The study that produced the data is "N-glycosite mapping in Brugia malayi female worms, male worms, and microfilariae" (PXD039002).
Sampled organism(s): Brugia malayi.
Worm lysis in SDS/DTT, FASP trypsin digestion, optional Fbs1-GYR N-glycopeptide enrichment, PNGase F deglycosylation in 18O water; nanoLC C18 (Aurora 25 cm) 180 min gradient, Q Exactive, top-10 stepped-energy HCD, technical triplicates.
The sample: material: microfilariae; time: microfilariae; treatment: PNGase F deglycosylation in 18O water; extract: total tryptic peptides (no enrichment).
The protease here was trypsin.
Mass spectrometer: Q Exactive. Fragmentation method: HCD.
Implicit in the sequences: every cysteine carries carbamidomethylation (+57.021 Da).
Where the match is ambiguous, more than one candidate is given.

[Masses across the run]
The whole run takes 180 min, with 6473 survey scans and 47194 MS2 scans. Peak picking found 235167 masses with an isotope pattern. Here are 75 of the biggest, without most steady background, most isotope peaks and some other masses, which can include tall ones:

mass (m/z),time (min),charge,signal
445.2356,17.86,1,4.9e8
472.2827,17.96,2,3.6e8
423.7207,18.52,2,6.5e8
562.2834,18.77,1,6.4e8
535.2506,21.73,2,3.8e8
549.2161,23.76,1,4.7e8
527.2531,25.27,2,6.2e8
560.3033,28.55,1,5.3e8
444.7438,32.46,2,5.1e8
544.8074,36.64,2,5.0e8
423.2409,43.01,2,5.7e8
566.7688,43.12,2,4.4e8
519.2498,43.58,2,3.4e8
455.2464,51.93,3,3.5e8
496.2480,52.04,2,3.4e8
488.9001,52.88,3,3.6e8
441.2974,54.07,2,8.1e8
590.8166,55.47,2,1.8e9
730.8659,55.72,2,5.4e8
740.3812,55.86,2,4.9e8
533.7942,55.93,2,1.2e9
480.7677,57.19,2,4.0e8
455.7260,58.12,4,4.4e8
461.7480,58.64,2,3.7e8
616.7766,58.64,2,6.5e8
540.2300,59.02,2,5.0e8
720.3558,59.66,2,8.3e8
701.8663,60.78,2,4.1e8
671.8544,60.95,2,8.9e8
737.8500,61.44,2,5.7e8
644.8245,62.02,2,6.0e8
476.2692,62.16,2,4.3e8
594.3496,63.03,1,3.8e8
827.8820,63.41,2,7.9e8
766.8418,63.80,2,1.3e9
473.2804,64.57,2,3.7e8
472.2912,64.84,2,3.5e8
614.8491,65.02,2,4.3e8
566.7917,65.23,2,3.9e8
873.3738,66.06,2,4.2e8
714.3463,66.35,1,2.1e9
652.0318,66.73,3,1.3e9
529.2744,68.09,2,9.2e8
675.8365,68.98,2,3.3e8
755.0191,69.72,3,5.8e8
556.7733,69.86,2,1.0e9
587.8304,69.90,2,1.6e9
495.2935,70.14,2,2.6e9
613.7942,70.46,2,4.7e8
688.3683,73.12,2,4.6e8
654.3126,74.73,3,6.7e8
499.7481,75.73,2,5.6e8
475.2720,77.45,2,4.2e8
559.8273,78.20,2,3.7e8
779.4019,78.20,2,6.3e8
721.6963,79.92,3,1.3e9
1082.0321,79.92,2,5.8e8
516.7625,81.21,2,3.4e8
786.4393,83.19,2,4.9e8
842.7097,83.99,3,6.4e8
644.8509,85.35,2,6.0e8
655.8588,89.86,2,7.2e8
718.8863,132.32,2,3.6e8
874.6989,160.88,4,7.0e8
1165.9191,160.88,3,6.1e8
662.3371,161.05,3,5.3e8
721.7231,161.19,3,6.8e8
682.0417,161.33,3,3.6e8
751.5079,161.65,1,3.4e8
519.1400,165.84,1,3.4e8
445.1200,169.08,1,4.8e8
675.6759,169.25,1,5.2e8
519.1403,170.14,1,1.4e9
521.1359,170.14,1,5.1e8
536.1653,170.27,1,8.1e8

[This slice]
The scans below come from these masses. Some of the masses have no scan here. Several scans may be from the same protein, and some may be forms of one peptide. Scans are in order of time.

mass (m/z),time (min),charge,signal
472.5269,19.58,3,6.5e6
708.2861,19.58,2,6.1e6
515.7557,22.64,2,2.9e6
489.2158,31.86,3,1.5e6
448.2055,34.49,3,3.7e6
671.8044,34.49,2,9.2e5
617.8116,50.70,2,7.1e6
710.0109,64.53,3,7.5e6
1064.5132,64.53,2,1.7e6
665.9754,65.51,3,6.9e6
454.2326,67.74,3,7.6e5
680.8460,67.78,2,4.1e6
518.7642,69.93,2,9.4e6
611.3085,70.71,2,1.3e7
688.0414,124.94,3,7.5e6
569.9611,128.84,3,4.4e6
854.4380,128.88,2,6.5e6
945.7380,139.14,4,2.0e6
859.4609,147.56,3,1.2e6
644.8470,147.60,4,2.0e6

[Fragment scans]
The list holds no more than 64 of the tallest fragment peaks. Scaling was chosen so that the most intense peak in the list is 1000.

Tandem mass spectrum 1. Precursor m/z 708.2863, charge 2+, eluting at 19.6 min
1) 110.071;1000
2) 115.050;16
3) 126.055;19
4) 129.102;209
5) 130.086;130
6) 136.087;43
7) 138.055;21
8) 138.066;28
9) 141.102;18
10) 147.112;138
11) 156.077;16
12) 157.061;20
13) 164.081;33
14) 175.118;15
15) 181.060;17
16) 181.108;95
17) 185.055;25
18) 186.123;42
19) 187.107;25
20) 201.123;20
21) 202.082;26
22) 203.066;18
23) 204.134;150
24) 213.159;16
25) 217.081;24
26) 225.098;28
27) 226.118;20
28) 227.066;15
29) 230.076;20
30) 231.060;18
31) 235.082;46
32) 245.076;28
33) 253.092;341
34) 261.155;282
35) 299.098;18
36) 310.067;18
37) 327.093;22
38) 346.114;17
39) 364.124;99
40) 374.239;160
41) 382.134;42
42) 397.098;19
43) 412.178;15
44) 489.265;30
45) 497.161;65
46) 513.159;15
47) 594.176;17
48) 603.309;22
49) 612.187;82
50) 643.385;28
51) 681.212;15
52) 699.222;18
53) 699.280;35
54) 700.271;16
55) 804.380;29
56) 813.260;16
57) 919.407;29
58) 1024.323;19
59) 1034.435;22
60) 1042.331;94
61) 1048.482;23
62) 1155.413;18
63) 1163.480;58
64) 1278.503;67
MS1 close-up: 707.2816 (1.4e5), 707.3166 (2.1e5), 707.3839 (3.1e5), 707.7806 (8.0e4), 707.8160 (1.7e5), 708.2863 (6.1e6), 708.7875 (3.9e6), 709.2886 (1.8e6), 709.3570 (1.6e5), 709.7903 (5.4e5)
Possible peptides:
  HDEDDSNNDLGGK: 99%
Peak annotations:
- y1, 147.112
- y2, 204.134
- y3, 261.155
- y4, 374.239
- y5, 489.265
- y6, 603.309
- y8, 804.380
- y9, 919.407
- y10, 1034.435
- y11, 1163.480
- y12, 1278.503
- b2, 253.092
- b3, 382.134
- b4, 497.161
- b5, 612.187
- b6, 699.222
- b7, 813.260
- b9, 1042.331
- b10, 1155.413
- y1-18, 129.102
- y1-17, 130.086
- y2-18, 186.123
- y2-17, 187.107
- b2-18, 235.082
- b3-18, 364.124
- b5-18, 594.176
- b6-18, 681.212
- b9-18, 1024.323
- b9-17^2, 513.159
- a2, 225.098
- parent-18^2, 699.280
- int GG, 115.050
- int DS-18, 185.055
- int SN, 202.082
- int DS, 203.066
- int DE-28, 217.081
- int DE-18, 227.066
- int ND, 230.076
- int DD, 231.060
- int DE, 245.076
- imm. H, 110.071

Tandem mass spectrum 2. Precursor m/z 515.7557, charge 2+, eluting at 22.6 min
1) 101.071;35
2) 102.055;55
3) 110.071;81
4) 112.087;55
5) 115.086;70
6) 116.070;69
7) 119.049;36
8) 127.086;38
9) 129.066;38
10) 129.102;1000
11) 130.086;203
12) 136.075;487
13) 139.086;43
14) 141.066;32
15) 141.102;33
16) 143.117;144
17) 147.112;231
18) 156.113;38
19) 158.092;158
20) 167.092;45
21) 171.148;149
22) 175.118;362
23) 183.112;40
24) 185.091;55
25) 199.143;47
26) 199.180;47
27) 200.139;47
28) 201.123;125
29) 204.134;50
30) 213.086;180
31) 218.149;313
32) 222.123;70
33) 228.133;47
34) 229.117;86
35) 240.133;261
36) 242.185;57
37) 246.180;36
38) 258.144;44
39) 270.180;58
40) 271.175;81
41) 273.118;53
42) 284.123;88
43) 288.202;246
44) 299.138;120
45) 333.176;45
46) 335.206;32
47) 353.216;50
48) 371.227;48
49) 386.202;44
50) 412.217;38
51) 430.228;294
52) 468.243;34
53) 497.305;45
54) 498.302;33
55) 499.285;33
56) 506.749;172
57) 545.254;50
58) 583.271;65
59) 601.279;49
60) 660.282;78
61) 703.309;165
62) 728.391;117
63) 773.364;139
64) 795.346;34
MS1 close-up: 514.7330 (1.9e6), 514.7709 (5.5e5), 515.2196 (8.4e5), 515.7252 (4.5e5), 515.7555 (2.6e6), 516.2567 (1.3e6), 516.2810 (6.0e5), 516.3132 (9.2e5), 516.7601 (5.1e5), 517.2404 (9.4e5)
Possible peptides:
  EKIDDPDAK: 99%
Peak annotations:
- y1, 147.112
- y2, 218.149
- y3, 333.176
- y4, 430.228
- y5, 545.254
- y6, 660.282
- y7, 773.364
- b2, 258.144
- b3, 371.227
- b5, 601.279
- y1-18, 129.102
- y1-17, 130.086
- y2-18, 200.139
- y2-17, 201.123
- y4-18, 412.217
- b2-18, 240.133
- b3-18, 353.216
- b4-18, 468.243
- b5-18, 583.271
- b7-18, 795.346
- a1, 102.055
- parent-18^2, 506.749
- int PDA, 284.123

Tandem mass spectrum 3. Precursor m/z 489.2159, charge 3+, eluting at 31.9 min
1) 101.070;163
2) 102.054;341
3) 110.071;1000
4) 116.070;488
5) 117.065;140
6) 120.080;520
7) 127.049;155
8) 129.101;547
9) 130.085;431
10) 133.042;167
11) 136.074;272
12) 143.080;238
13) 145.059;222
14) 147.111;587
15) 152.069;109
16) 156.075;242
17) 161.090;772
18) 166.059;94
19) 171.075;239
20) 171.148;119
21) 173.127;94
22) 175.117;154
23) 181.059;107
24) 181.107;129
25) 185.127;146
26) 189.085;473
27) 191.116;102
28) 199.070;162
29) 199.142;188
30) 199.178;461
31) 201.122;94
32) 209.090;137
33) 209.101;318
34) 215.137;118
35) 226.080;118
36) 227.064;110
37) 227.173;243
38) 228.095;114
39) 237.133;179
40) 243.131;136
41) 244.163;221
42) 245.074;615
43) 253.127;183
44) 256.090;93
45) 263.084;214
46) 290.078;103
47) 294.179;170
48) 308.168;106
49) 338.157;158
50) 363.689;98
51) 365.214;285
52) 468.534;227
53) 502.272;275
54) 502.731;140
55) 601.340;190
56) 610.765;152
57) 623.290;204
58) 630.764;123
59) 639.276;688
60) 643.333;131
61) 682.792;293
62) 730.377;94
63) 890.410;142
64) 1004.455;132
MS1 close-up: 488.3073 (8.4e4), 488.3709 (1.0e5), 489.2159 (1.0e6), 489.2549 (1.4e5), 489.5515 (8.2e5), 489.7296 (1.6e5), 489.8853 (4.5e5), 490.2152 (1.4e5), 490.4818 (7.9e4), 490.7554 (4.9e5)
Possible peptides:
  TSGSENCEVHAFK: 99%
Peak annotations:
- y1, 147.111
- y2, 294.179
- y3, 365.214
- y4, 502.272
- y5, 601.340
- y6, 730.377
- y7, 890.410
- y8, 1004.455
- y8^2, 502.731
- y10^2, 610.765
- y11^2, 639.276
- y12^2, 682.792
- b2, 189.085
- y1-18, 129.101
- y1-17, 130.085
- y11-17^2, 630.764
- b2-18, 171.075
- b3-18, 228.095
- a2, 161.090
- int SG-28, 117.065
- int SG-18, 127.049
- int SG, 145.059
- int HA-28, 181.107
- int HA, 209.101
- int VH, 237.133
- int CE, 290.078
- int VHA, 308.168
- imm. E, 102.054
- imm. H, 110.071
- imm. F, 120.080
- imm. C(cam), 133.042

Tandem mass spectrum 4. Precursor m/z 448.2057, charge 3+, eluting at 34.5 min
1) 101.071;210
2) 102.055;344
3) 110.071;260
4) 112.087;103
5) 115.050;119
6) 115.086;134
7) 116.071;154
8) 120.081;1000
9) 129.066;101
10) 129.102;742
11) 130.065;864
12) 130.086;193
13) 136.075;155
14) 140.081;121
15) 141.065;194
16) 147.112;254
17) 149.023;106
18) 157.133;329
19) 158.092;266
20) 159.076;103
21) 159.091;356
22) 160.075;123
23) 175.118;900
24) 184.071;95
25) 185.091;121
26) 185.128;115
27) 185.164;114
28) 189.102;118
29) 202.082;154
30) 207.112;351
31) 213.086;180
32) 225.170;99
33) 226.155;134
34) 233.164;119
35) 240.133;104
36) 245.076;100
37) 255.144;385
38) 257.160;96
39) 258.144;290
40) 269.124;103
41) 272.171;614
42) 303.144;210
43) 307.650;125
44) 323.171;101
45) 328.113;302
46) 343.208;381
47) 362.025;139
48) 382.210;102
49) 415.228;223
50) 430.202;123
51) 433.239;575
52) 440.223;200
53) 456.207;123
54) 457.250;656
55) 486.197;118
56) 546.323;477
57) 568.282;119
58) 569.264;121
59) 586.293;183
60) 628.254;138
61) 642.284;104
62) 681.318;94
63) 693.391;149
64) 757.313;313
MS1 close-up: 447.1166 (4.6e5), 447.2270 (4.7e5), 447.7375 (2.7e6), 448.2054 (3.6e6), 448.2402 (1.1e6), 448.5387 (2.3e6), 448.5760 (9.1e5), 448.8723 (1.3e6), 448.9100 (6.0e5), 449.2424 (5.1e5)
Possible peptides:
  KPDDWDENAPR: 99%
Peak annotations:
- y1, 175.118
- y2, 272.171
- y3, 343.208
- y4, 457.250
- y5, 586.293
- b2, 226.155
- b4, 456.207
- b5, 642.284
- b6, 757.313
- y1-17, 158.092
- y2-17, 255.144
- y4-17, 440.223
- y5-18, 568.282
- y5-17, 569.264
- b3-18, 323.171
- int PDD, 328.113
- imm. E, 102.055
- imm. R-17, 112.087
- imm. W, 159.091

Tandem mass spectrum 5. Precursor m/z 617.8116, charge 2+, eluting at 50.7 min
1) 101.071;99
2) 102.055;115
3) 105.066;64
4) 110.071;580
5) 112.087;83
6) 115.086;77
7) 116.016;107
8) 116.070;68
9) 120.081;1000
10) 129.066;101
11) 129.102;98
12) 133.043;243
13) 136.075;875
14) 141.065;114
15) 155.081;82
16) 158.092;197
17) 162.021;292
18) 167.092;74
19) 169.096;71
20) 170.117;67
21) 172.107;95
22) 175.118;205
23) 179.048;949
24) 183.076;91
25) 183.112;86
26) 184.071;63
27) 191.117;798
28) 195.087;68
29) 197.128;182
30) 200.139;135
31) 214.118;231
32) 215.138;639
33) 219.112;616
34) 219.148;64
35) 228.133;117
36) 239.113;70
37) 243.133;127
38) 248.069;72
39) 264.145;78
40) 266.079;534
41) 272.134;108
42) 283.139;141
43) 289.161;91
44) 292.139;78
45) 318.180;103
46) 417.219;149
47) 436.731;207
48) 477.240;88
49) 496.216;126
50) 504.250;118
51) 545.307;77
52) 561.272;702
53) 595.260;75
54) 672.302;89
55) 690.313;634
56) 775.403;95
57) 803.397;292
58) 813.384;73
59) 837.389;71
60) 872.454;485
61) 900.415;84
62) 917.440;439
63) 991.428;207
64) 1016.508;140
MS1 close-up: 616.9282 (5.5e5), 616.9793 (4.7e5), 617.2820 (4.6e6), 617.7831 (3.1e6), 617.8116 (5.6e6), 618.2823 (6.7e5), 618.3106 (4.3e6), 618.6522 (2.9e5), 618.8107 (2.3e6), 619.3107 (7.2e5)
Possible peptides:
  AFVNLEGSGAGGR: 99%
Peak annotations:
- y1, 175.118
- y3, 289.161
- y5, 417.219
- y6, 504.250
- y7, 561.272
- y8, 690.313
- y9, 803.397
- y10, 917.440
- y11, 1016.508
- b2, 219.112
- b3, 318.180
- b5, 545.307
- y1-17, 158.092
- y3-17, 272.134
- y8-18, 672.302
- y10-17, 900.415
- a2, 191.117
- int GA-28, 101.071
- int GA, 129.066
- int NL-28, 200.139
- int VN, 214.118
- int LE-28, 215.138
- int NL, 228.133
- int LE, 243.133
- imm. E, 102.055
- imm. R-17, 112.087
- imm. F, 120.081

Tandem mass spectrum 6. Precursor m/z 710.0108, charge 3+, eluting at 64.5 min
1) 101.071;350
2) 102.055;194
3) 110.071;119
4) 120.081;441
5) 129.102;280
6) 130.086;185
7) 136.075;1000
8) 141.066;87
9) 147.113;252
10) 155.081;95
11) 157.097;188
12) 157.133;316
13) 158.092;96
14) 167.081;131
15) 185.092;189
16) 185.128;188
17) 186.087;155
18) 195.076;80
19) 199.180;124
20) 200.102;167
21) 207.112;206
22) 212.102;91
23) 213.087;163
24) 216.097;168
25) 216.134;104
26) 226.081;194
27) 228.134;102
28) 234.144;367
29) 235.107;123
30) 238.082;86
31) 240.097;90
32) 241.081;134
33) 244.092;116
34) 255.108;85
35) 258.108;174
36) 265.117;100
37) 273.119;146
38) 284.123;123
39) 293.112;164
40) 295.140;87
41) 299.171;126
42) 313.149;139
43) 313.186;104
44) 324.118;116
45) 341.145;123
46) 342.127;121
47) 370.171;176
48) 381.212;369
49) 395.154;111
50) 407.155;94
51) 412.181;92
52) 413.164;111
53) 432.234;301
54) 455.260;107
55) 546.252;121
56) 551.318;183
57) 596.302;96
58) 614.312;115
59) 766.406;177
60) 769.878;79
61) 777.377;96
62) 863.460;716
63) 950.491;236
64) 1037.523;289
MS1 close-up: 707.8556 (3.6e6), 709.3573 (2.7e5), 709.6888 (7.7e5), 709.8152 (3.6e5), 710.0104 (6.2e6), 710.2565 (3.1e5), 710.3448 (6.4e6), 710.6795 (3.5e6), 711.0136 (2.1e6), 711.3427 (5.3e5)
Possible peptides:
  LAQETAYENASSPSQGIFSK: 99%
Peak annotations:
- y1, 147.113
- y2, 234.144
- y3, 381.212
- y5, 551.318
- y7, 766.406
- y8, 863.460
- y8^2, 432.234
- y9, 950.491
- y10, 1037.523
- b2, 185.128
- b3, 313.186
- b6, 614.312
- b7, 777.377
- y1-18, 129.102
- y1-17, 130.086
- y2-18, 216.134
- b6-18, 596.302
- a2, 157.133
- int SP-28, 157.097
- int NA-28, 158.092
- int SP-18, 167.081
- int SP, 185.092
- int NA, 186.087
- int AQ, 200.102
- int AY-28, 207.112
- int SQ, 216.097
- int EN-18, 226.081
- int AY, 235.107
- int QE-18, 240.097
- int EN, 244.092
- int NAS-18, 255.108
- int QE, 258.108
- int YE-28, 265.117
- int NAS, 273.119
- int YE, 293.112
- int PSQ-18, 295.140
- int QGI, 299.171
- int PSQ, 313.149
- int PSQG, 370.171
- int YEN, 407.155
- imm. Q, 101.071
- imm. E, 102.055
- imm. F, 120.081
- imm. Y, 136.075

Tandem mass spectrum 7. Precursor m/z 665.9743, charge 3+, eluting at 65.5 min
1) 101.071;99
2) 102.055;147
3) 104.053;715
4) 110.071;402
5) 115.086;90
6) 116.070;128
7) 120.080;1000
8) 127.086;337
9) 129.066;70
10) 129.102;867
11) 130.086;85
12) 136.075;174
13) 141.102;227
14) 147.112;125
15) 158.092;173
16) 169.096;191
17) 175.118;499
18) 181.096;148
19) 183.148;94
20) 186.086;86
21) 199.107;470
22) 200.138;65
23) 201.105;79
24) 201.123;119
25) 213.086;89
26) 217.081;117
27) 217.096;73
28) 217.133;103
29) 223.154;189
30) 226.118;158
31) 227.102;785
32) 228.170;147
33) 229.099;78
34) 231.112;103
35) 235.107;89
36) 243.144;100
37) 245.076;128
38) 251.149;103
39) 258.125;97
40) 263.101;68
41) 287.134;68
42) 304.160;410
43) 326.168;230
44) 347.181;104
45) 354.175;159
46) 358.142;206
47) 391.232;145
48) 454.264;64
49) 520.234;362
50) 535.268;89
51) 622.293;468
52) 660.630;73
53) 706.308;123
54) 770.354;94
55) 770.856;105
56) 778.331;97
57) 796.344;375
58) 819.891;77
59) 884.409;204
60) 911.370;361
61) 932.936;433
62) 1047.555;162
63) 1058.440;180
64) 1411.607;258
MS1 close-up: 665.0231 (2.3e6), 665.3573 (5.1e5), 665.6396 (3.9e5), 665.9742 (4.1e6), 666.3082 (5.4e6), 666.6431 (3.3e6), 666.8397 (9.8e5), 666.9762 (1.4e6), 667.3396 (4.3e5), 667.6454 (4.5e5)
Possible peptides:
  MPEVKPAGQFDEFSEER: 99%
Peak annotations:
- y1, 175.118
- y2, 304.160
- y4, 520.234
- y6, 796.344
- y7, 911.370
- y8, 1058.440
- y12, 1411.607
- y12^2, 706.308
- y13^2, 770.354
- y14^2, 819.891
- y15^2, 884.409
- y16^2, 932.936
- y16^3, 622.293
- b2, 229.099
- b3, 358.142
- y1-17, 158.092
- y2-17, 287.134
- y6-18, 778.331
- a2, 201.105
- int AG, 129.066
- int PA-28, 141.102
- int PA, 169.096
- int GQ, 186.086
- int PE-28, 199.107
- int SE, 217.081
- int FS-18, 217.096
- int PAG, 226.118
- int PE, 227.102
- int VK, 228.170
- int FS, 235.107
- int DE, 245.076
- int FD, 263.101
- int PEV, 326.168
- int PAGQ, 354.175
- int PEVK, 454.264
- imm. Q, 101.071
- imm. E, 102.055
- imm. M, 104.053
- imm. F, 120.080
- y13^2 isotope, 770.856

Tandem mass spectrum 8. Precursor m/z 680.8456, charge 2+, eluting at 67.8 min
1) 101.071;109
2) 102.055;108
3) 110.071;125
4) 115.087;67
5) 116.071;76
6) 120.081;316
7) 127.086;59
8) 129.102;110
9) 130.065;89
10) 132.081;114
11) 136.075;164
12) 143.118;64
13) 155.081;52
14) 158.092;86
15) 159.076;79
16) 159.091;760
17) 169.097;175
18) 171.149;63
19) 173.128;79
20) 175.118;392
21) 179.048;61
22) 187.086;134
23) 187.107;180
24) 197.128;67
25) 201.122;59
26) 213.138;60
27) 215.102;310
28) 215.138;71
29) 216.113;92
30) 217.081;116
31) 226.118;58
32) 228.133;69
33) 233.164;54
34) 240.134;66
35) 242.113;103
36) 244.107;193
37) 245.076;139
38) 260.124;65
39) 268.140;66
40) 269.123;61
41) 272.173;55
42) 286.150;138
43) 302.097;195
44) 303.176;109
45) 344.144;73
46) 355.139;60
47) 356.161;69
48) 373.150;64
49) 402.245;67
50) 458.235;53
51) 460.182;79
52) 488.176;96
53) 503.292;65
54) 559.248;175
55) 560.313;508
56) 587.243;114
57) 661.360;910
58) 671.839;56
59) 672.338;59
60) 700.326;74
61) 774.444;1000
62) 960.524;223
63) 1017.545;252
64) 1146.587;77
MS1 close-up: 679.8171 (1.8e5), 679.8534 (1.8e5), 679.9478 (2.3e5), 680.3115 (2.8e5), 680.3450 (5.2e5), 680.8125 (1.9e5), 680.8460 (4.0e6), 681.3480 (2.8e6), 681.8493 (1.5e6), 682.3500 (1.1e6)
Possible peptides:
  VDEGWLTGTVQR: 99%
Peak annotations:
- y1, 175.118
- y2, 303.176
- y3, 402.245
- y4, 503.292
- y5, 560.313
- y6, 661.360
- y7, 774.444
- y8, 960.524
- y9, 1017.545
- y10, 1146.587
- b2, 215.102
- b3, 344.144
- b5, 587.243
- b6, 700.326
- y1-17, 158.092
- y2-17, 286.150
- a2, 187.107
- a5, 559.248
- parent-18^2, 671.839
- parent-17^2, 672.338
- int TG, 159.076
- int TV-28, 173.128
- int LT-18, 197.128
- int TV, 201.122
- int LT, 215.138
- int GW-28, 216.113
- int DE-28, 217.081
- int VQ, 228.133
- int TGT-18, 242.113
- int GW, 244.107
- int DE, 245.076
- int TGT, 260.124
- int DEG, 302.097
- int EGW-18, 355.139
- int EGW, 373.150
- int GWLT, 458.235
- int DEGW, 488.176
- imm. Q, 101.071
- imm. E, 102.055
- imm. W, 159.091

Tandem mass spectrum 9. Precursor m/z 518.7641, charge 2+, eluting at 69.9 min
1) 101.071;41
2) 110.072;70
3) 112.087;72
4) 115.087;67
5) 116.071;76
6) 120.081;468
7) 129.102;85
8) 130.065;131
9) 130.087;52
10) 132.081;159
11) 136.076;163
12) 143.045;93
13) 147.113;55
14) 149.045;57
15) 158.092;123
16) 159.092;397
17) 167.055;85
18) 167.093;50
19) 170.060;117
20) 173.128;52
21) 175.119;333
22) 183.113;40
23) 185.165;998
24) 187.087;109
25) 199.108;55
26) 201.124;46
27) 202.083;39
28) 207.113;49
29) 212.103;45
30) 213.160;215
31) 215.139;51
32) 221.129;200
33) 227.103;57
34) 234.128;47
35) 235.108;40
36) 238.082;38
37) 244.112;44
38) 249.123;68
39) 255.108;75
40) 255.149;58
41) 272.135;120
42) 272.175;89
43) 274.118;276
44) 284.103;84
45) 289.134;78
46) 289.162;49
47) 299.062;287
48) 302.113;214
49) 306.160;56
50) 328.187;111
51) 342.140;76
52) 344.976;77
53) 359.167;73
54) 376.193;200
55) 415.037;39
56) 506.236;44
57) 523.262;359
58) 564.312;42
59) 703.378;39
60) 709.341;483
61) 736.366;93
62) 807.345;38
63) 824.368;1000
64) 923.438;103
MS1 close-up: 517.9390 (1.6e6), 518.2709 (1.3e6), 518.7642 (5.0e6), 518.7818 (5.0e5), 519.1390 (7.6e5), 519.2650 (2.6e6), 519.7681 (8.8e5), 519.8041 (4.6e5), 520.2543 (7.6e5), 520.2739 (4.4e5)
Possible peptides:
  LVDWFSNR: 99%
Peak annotations:
- y1, 175.119
- y2, 289.162
- y3, 376.193
- y4, 523.262
- y5, 709.341
- y6, 824.368
- y7, 923.438
- b2, 213.160
- b3, 328.187
- y1-17, 158.092
- y2-17, 272.135
- y3-17, 359.167
- y4-17, 506.236
- y6-17, 807.345
- a2, 185.165
- int SN, 202.083
- int FS-28, 207.113
- int FS, 235.108
- int DW-28, 274.118
- int DW, 302.113
- imm. R-17, 112.087
- imm. F, 120.081
- imm. W, 159.092

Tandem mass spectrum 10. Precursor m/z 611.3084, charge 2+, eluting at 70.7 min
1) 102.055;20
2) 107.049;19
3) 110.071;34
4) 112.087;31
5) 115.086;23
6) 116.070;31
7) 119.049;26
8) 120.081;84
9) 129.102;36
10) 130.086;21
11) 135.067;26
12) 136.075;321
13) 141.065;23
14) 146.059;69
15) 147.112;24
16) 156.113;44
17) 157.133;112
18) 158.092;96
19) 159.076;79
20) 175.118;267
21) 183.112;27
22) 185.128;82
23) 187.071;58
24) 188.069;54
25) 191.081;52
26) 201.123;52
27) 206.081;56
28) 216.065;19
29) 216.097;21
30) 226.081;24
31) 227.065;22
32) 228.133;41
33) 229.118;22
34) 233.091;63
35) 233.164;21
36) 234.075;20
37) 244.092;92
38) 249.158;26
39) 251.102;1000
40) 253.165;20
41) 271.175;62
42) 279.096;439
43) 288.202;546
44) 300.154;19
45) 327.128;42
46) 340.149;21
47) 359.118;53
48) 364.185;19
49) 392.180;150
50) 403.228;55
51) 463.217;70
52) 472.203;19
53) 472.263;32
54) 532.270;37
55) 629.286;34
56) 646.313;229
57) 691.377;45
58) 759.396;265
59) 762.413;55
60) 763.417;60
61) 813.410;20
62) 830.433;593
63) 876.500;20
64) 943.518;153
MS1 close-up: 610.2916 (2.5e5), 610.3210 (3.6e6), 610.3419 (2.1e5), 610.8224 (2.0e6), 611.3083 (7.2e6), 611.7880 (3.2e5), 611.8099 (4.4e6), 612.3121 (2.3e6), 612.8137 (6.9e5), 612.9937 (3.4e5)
Possible peptides: unidentified

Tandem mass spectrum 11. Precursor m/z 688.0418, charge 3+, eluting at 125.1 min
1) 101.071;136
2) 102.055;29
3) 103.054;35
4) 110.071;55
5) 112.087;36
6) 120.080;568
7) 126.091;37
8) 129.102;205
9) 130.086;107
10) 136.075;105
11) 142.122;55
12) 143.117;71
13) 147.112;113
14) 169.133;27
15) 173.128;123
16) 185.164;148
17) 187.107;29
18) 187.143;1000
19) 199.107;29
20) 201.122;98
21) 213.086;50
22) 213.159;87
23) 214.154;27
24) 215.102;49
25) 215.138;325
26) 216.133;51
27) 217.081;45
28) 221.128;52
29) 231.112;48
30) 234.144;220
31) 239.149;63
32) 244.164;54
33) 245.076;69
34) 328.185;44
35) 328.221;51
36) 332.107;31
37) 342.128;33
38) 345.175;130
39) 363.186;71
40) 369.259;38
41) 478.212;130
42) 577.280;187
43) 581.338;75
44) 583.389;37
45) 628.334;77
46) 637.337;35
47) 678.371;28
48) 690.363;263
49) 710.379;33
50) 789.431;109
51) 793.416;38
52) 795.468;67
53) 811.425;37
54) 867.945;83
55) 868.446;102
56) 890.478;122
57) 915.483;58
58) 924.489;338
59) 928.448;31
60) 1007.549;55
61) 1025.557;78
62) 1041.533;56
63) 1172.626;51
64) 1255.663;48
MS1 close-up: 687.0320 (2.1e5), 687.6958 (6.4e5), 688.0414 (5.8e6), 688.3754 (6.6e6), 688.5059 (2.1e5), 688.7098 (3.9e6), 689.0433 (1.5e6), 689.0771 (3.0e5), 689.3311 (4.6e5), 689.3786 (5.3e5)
Possible peptides:
  TLIVRPDETFTVLVDESK: 99%
Peak annotations:
- y1, 147.112
- y2, 234.144
- y3, 363.186
- y4, 478.212
- y5, 577.280
- y6, 690.363
- y7, 789.431
- y8, 890.478
- y15^2, 867.945
- y16^2, 924.489
- b2, 215.138
- b3, 328.221
- b5, 583.389
- b7, 795.468
- b9, 1025.557
- b10, 1172.626
- b11^2, 637.337
- y1-18, 129.102
- y1-17, 130.086
- y2-18, 216.133
- y3-18, 345.175
- y16-18^2, 915.483
- b9-18, 1007.549
- b11-18, 1255.663
- b11-18^2, 628.334
- a2, 187.143
- int TV-28, 173.128
- int IV-28, 185.164
- int VD-28, 187.107
- int TV, 201.122
- int PD, 213.086
- int IV, 213.159
- int VD, 215.102
- int ES, 217.081
- int DE, 245.076
- int LVD, 328.185
- int DES, 332.107
- int PDE, 342.128
- int IVR, 369.259
- imm. E, 102.055
- imm. R-17, 112.087
- imm. F, 120.080
- y15^2 isotope, 868.446

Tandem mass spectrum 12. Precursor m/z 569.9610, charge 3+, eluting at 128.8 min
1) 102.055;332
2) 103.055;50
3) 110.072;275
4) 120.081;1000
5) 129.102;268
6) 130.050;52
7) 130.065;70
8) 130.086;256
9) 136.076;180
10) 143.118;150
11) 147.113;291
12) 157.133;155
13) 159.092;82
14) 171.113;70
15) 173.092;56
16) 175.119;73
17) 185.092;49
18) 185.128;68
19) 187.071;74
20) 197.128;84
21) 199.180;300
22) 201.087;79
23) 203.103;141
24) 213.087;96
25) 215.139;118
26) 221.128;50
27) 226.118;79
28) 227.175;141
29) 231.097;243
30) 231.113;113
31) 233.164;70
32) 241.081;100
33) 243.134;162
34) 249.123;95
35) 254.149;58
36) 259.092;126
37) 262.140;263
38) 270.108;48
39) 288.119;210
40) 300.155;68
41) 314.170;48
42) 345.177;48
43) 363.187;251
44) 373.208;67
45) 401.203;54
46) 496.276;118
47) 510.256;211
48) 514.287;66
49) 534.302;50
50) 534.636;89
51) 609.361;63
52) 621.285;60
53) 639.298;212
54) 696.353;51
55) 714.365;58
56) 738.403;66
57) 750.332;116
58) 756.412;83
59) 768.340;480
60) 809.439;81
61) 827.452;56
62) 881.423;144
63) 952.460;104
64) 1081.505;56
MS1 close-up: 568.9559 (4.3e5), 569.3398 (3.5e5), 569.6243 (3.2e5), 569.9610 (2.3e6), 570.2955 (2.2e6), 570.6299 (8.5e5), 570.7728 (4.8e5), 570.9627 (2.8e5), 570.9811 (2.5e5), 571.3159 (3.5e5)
Possible peptides:
  LLTEGIEALEEFTDK: 99%
Peak annotations:
- y1, 147.113
- y2, 262.140
- y3, 363.187
- y4, 510.256
- y5, 639.298
- y6, 768.340
- y7, 881.423
- y8, 952.460
- y9, 1081.505
- b2, 227.175
- b5, 514.287
- b7, 756.412
- b8, 827.452
- y1-18, 129.102
- y1-17, 130.086
- y3-18, 345.177
- y3-18^2, 173.092
- y5-18, 621.285
- y6-18, 750.332
- b5-18, 496.276
- b6-18, 609.361
- b7-18, 738.403
- b8-18, 809.439
- a2, 199.180
- int GI-28, 143.118
- int AL-28, 157.133
- int GI, 171.113
- int AL, 185.128
- int EG, 187.071
- int LT-18, 197.128
- int EA, 201.087
- int TE-28, 203.103
- int TE-18, 213.087
- int LT, 215.139
- int FT-28, 221.128
- int TE, 231.097
- int FT-18, 231.113
- int EE-18, 241.081
- int IE, 243.134
- int FT, 249.123
- int EE, 259.092
- int TEG-18, 270.108
- int TEG, 288.119
- int EGI, 300.155
- int IEA, 314.170
- int LTEG, 401.203
- imm. E, 102.055
- imm. F, 120.081

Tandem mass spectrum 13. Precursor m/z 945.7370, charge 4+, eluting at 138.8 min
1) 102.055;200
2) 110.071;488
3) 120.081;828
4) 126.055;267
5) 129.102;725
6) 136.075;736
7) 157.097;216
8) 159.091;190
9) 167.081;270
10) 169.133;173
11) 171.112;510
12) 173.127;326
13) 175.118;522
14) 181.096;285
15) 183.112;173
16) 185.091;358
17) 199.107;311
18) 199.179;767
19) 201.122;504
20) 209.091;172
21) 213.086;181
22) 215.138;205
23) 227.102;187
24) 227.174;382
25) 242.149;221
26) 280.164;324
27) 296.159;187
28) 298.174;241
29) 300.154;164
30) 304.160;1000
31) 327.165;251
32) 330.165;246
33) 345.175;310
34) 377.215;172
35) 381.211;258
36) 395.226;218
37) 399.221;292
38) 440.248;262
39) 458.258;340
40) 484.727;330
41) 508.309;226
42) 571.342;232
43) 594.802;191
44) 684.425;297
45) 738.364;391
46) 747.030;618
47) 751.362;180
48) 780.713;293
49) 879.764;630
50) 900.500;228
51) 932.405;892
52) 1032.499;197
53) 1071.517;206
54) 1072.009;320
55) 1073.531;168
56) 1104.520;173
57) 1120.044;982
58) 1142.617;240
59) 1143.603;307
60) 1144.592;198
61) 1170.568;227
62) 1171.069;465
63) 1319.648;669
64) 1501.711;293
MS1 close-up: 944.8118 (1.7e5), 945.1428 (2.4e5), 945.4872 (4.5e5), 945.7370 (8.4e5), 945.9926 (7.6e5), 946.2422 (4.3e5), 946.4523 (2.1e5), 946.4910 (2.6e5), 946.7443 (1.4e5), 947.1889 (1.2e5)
Possible peptides:
  LISGSLITDLEPSITPPTVIDDPTDKKPETWDER selected as M+1: 90%
Peak annotations:
- y1, 175.118
- y2, 304.160
- y7, 932.405
- y9^2, 594.802
- y12, 1501.711
- y12^2, 751.362
- y18^2, 1071.517
- y19^2, 1120.044
- y19^3, 747.030
- y20^2, 1170.568
- y20^3, 780.713
- y23^3, 879.764
- y27^3, 1032.499
- b2, 227.174
- b5, 458.258
- b6, 571.342
- b7, 684.425
- b9, 900.500
- b11, 1142.617
- b5-18, 440.248
- a2, 199.179
- int PS-28, 157.097
- int PS-18, 167.081
- int TP-28, 171.112
- int IS-28, 173.127
- int TP-18, 181.096
- int IS-18, 183.112
- int PS, 185.091
- int TP, 199.107
- int IS, 201.122
- int EP-18, 209.091
- int DP, 213.086
- int IT, 215.138
- int EP, 227.102
- int PSI-18, 280.164
- int TPP, 296.159
- int PSI, 298.174
- int TDK-18, 327.165
- int ITD, 330.165
- int TDK, 345.175
- int PPTV, 395.226
- int PSIT, 399.221
- int PPTVI, 508.309
- imm. E, 102.055
- imm. W, 159.091
- y20^2 isotope, 1171.069

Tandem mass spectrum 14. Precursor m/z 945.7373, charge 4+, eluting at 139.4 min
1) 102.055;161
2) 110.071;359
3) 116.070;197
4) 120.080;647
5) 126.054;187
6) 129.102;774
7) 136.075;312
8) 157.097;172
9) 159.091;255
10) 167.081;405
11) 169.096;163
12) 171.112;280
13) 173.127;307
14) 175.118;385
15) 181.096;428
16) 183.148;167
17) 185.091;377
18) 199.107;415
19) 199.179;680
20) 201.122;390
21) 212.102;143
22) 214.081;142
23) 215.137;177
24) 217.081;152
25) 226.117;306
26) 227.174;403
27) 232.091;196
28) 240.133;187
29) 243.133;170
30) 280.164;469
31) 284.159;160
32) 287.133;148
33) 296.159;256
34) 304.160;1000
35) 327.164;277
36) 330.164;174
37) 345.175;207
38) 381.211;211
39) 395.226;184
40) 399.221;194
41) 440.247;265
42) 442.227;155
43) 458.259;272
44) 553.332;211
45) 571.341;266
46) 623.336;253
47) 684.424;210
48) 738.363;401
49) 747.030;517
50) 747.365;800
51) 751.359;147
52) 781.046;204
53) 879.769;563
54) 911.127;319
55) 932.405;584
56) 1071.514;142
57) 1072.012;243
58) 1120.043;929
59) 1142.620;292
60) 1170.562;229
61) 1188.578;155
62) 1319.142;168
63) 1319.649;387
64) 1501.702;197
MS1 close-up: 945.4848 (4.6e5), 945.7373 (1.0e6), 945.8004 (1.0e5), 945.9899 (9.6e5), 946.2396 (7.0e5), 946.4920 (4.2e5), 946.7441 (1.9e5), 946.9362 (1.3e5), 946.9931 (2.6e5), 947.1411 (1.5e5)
Possible peptides:
  LISGSLITDLEPSITPPTVIDDPTDKKPETWDER selected as M+1: 90%
Peak annotations:
- y1, 175.118
- y2, 304.160
- y7, 932.405
- y12, 1501.702
- y12^2, 751.359
- y18^2, 1071.514
- y19^2, 1120.043
- y19^3, 747.030
- y20^2, 1170.562
- y23^2, 1319.142
- y23^3, 879.769
- b2, 227.174
- b5, 458.259
- b6, 571.341
- b7, 684.424
- b11, 1142.620
- y2-17, 287.133
- b5-18, 440.247
- b6-18, 553.332
- a2, 199.179
- int SGS-18, 214.081
- int SGS, 232.091
- int TPP, 296.159
- int TDK-18, 327.164
- int ITD, 330.164
- int TDK, 345.175
- int PPTV, 395.226
- int PSIT, 399.221
- int PTDK, 442.227
- int PPTVID, 623.336
- imm. E, 102.055
- imm. W, 159.091
- y19^3 isotope, 747.365
- y18^2 isotope, 1072.012
- y23^2 isotope, 1319.649

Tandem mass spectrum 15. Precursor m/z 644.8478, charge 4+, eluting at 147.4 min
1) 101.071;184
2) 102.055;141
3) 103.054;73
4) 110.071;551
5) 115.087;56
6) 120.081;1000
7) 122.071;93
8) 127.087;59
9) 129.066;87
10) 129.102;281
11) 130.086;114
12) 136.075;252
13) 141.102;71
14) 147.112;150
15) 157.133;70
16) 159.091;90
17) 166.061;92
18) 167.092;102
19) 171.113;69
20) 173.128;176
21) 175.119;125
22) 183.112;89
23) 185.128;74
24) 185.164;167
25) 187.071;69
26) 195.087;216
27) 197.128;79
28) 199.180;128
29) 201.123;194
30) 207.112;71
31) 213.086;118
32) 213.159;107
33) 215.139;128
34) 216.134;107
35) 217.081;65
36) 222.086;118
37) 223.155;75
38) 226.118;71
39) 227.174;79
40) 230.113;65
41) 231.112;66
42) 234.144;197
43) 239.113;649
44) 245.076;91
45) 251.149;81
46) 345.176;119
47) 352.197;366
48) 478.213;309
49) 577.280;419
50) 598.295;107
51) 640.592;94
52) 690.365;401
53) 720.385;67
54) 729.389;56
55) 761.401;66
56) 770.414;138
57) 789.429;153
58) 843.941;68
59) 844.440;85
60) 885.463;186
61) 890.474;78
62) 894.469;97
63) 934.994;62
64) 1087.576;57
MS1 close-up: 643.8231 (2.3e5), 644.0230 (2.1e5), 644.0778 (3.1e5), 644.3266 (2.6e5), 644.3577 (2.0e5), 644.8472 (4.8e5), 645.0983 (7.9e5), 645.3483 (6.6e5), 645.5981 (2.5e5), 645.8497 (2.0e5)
Compared with scan 11, this peptide measures about 514.26 Da heavier. The peaks in common include scan 11's y1, y2, y4, y5, y6, y7 and y8. Shifted by that mass, divided by the ion's charge: that scan's b2 to 729.389 (b6 here), b11^2 to 894.469 (b15^2 here).
Possible peptides:
  THLYTLIVRPDETFTVLVDESK: 99%
Peak annotations:
- y1, 147.112
- y2, 234.144
- y4, 478.213
- y5, 577.280
- y6, 690.365
- y7, 789.429
- y8, 890.474
- b2, 239.113
- b3, 352.197
- b6, 729.389
- b13^2, 770.414
- b14^2, 843.941
- b15^2, 894.469
- y1-18, 129.102
- y1-17, 130.086
- y2-18, 216.134
- y3-18, 345.176
- b5-18, 598.295
- b13-18^2, 761.401
- b15-18^2, 885.463
- b16-18^2, 934.994
- parent-17^4, 640.592
- int TV-28, 173.128
- int TV-18, 183.112
- int IV-28, 185.164
- int TL-18, 197.128
- int LI-28, 199.180
- int TV, 201.123
- int PD, 213.086
- int IV, 213.159
- int TL, 215.139
- int ES, 217.081
- int HL-28, 223.155
- int LI, 227.174
- int DE, 245.076
- int HL, 251.149
- imm. E, 102.055
- imm. H, 110.071
- imm. F, 120.081
- imm. Y, 136.075
- b14^2 isotope, 844.440

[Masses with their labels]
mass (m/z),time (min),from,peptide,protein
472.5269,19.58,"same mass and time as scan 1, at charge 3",HDEDDSNNDLGGK,bma-cnx-1
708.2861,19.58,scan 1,HDEDDSNNDLGGK,bma-cnx-1
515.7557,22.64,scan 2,EKIDDPDAK,bma-cnx-1
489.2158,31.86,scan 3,TSGSENCEVHAFK,FXNA-like protease (A0A0H5SIY5)
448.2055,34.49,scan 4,KPDDWDENAPR,bma-cnx-1
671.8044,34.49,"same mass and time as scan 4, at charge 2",KPDDWDENAPR,bma-cnx-1
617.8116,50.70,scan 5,AFVNLEGSGAGGR,FXNA-like protease (A0A0H5SIY5)
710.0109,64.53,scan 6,LAQETAYENASSPSQGIFSK,bma-cnx-1
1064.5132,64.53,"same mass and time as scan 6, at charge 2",LAQETAYENASSPSQGIFSK,bma-cnx-1
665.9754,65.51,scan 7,MPEVKPAGQFDEFSEER,FXNA-like protease (A0A0H5SIY5)
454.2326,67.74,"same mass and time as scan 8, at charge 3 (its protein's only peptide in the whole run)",VDEGWLTGTVQR,Bm4040 (A0A0J9YB66) (rests on one peptide)
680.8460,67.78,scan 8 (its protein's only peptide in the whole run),VDEGWLTGTVQR,Bm4040 (A0A0J9YB66) (rests on one peptide)
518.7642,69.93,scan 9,LVDWFSNR,bma-cnx-1
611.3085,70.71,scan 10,not assigned,-
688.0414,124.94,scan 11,TLIVRPDETFTVLVDESK,bma-cnx-1
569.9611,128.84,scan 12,LLTEGIEALEEFTDK,bma-cnx-1
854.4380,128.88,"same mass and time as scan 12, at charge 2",LLTEGIEALEEFTDK,bma-cnx-1
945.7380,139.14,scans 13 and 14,LISGSLITDLEPSITPPTVIDDPTDKKPETWDER selected as M+1,bma-cnx-1
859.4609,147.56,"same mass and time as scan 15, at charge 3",THLYTLIVRPDETFTVLVDESK,bma-cnx-1
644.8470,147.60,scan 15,THLYTLIVRPDETFTVLVDESK,bma-cnx-1

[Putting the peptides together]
- Scans 1, 2, 4, 6, 9, 11, 12, 13, 14 and 15: 9 peptides of BMA-CNX-1, isoform a (bma-cnx-1, A0A0H5SQ26). These scans cover residues 32-44, 74-81, 172-186, 239-314 and 463-482 of its 606 residues.
- Scans 3, 5 and 7: 3 peptides of FXNA-like protease (Bm1828, A0A0H5SIY5). These scans cover residues 66-82, 97-109 and 246-258 of its 902 residues.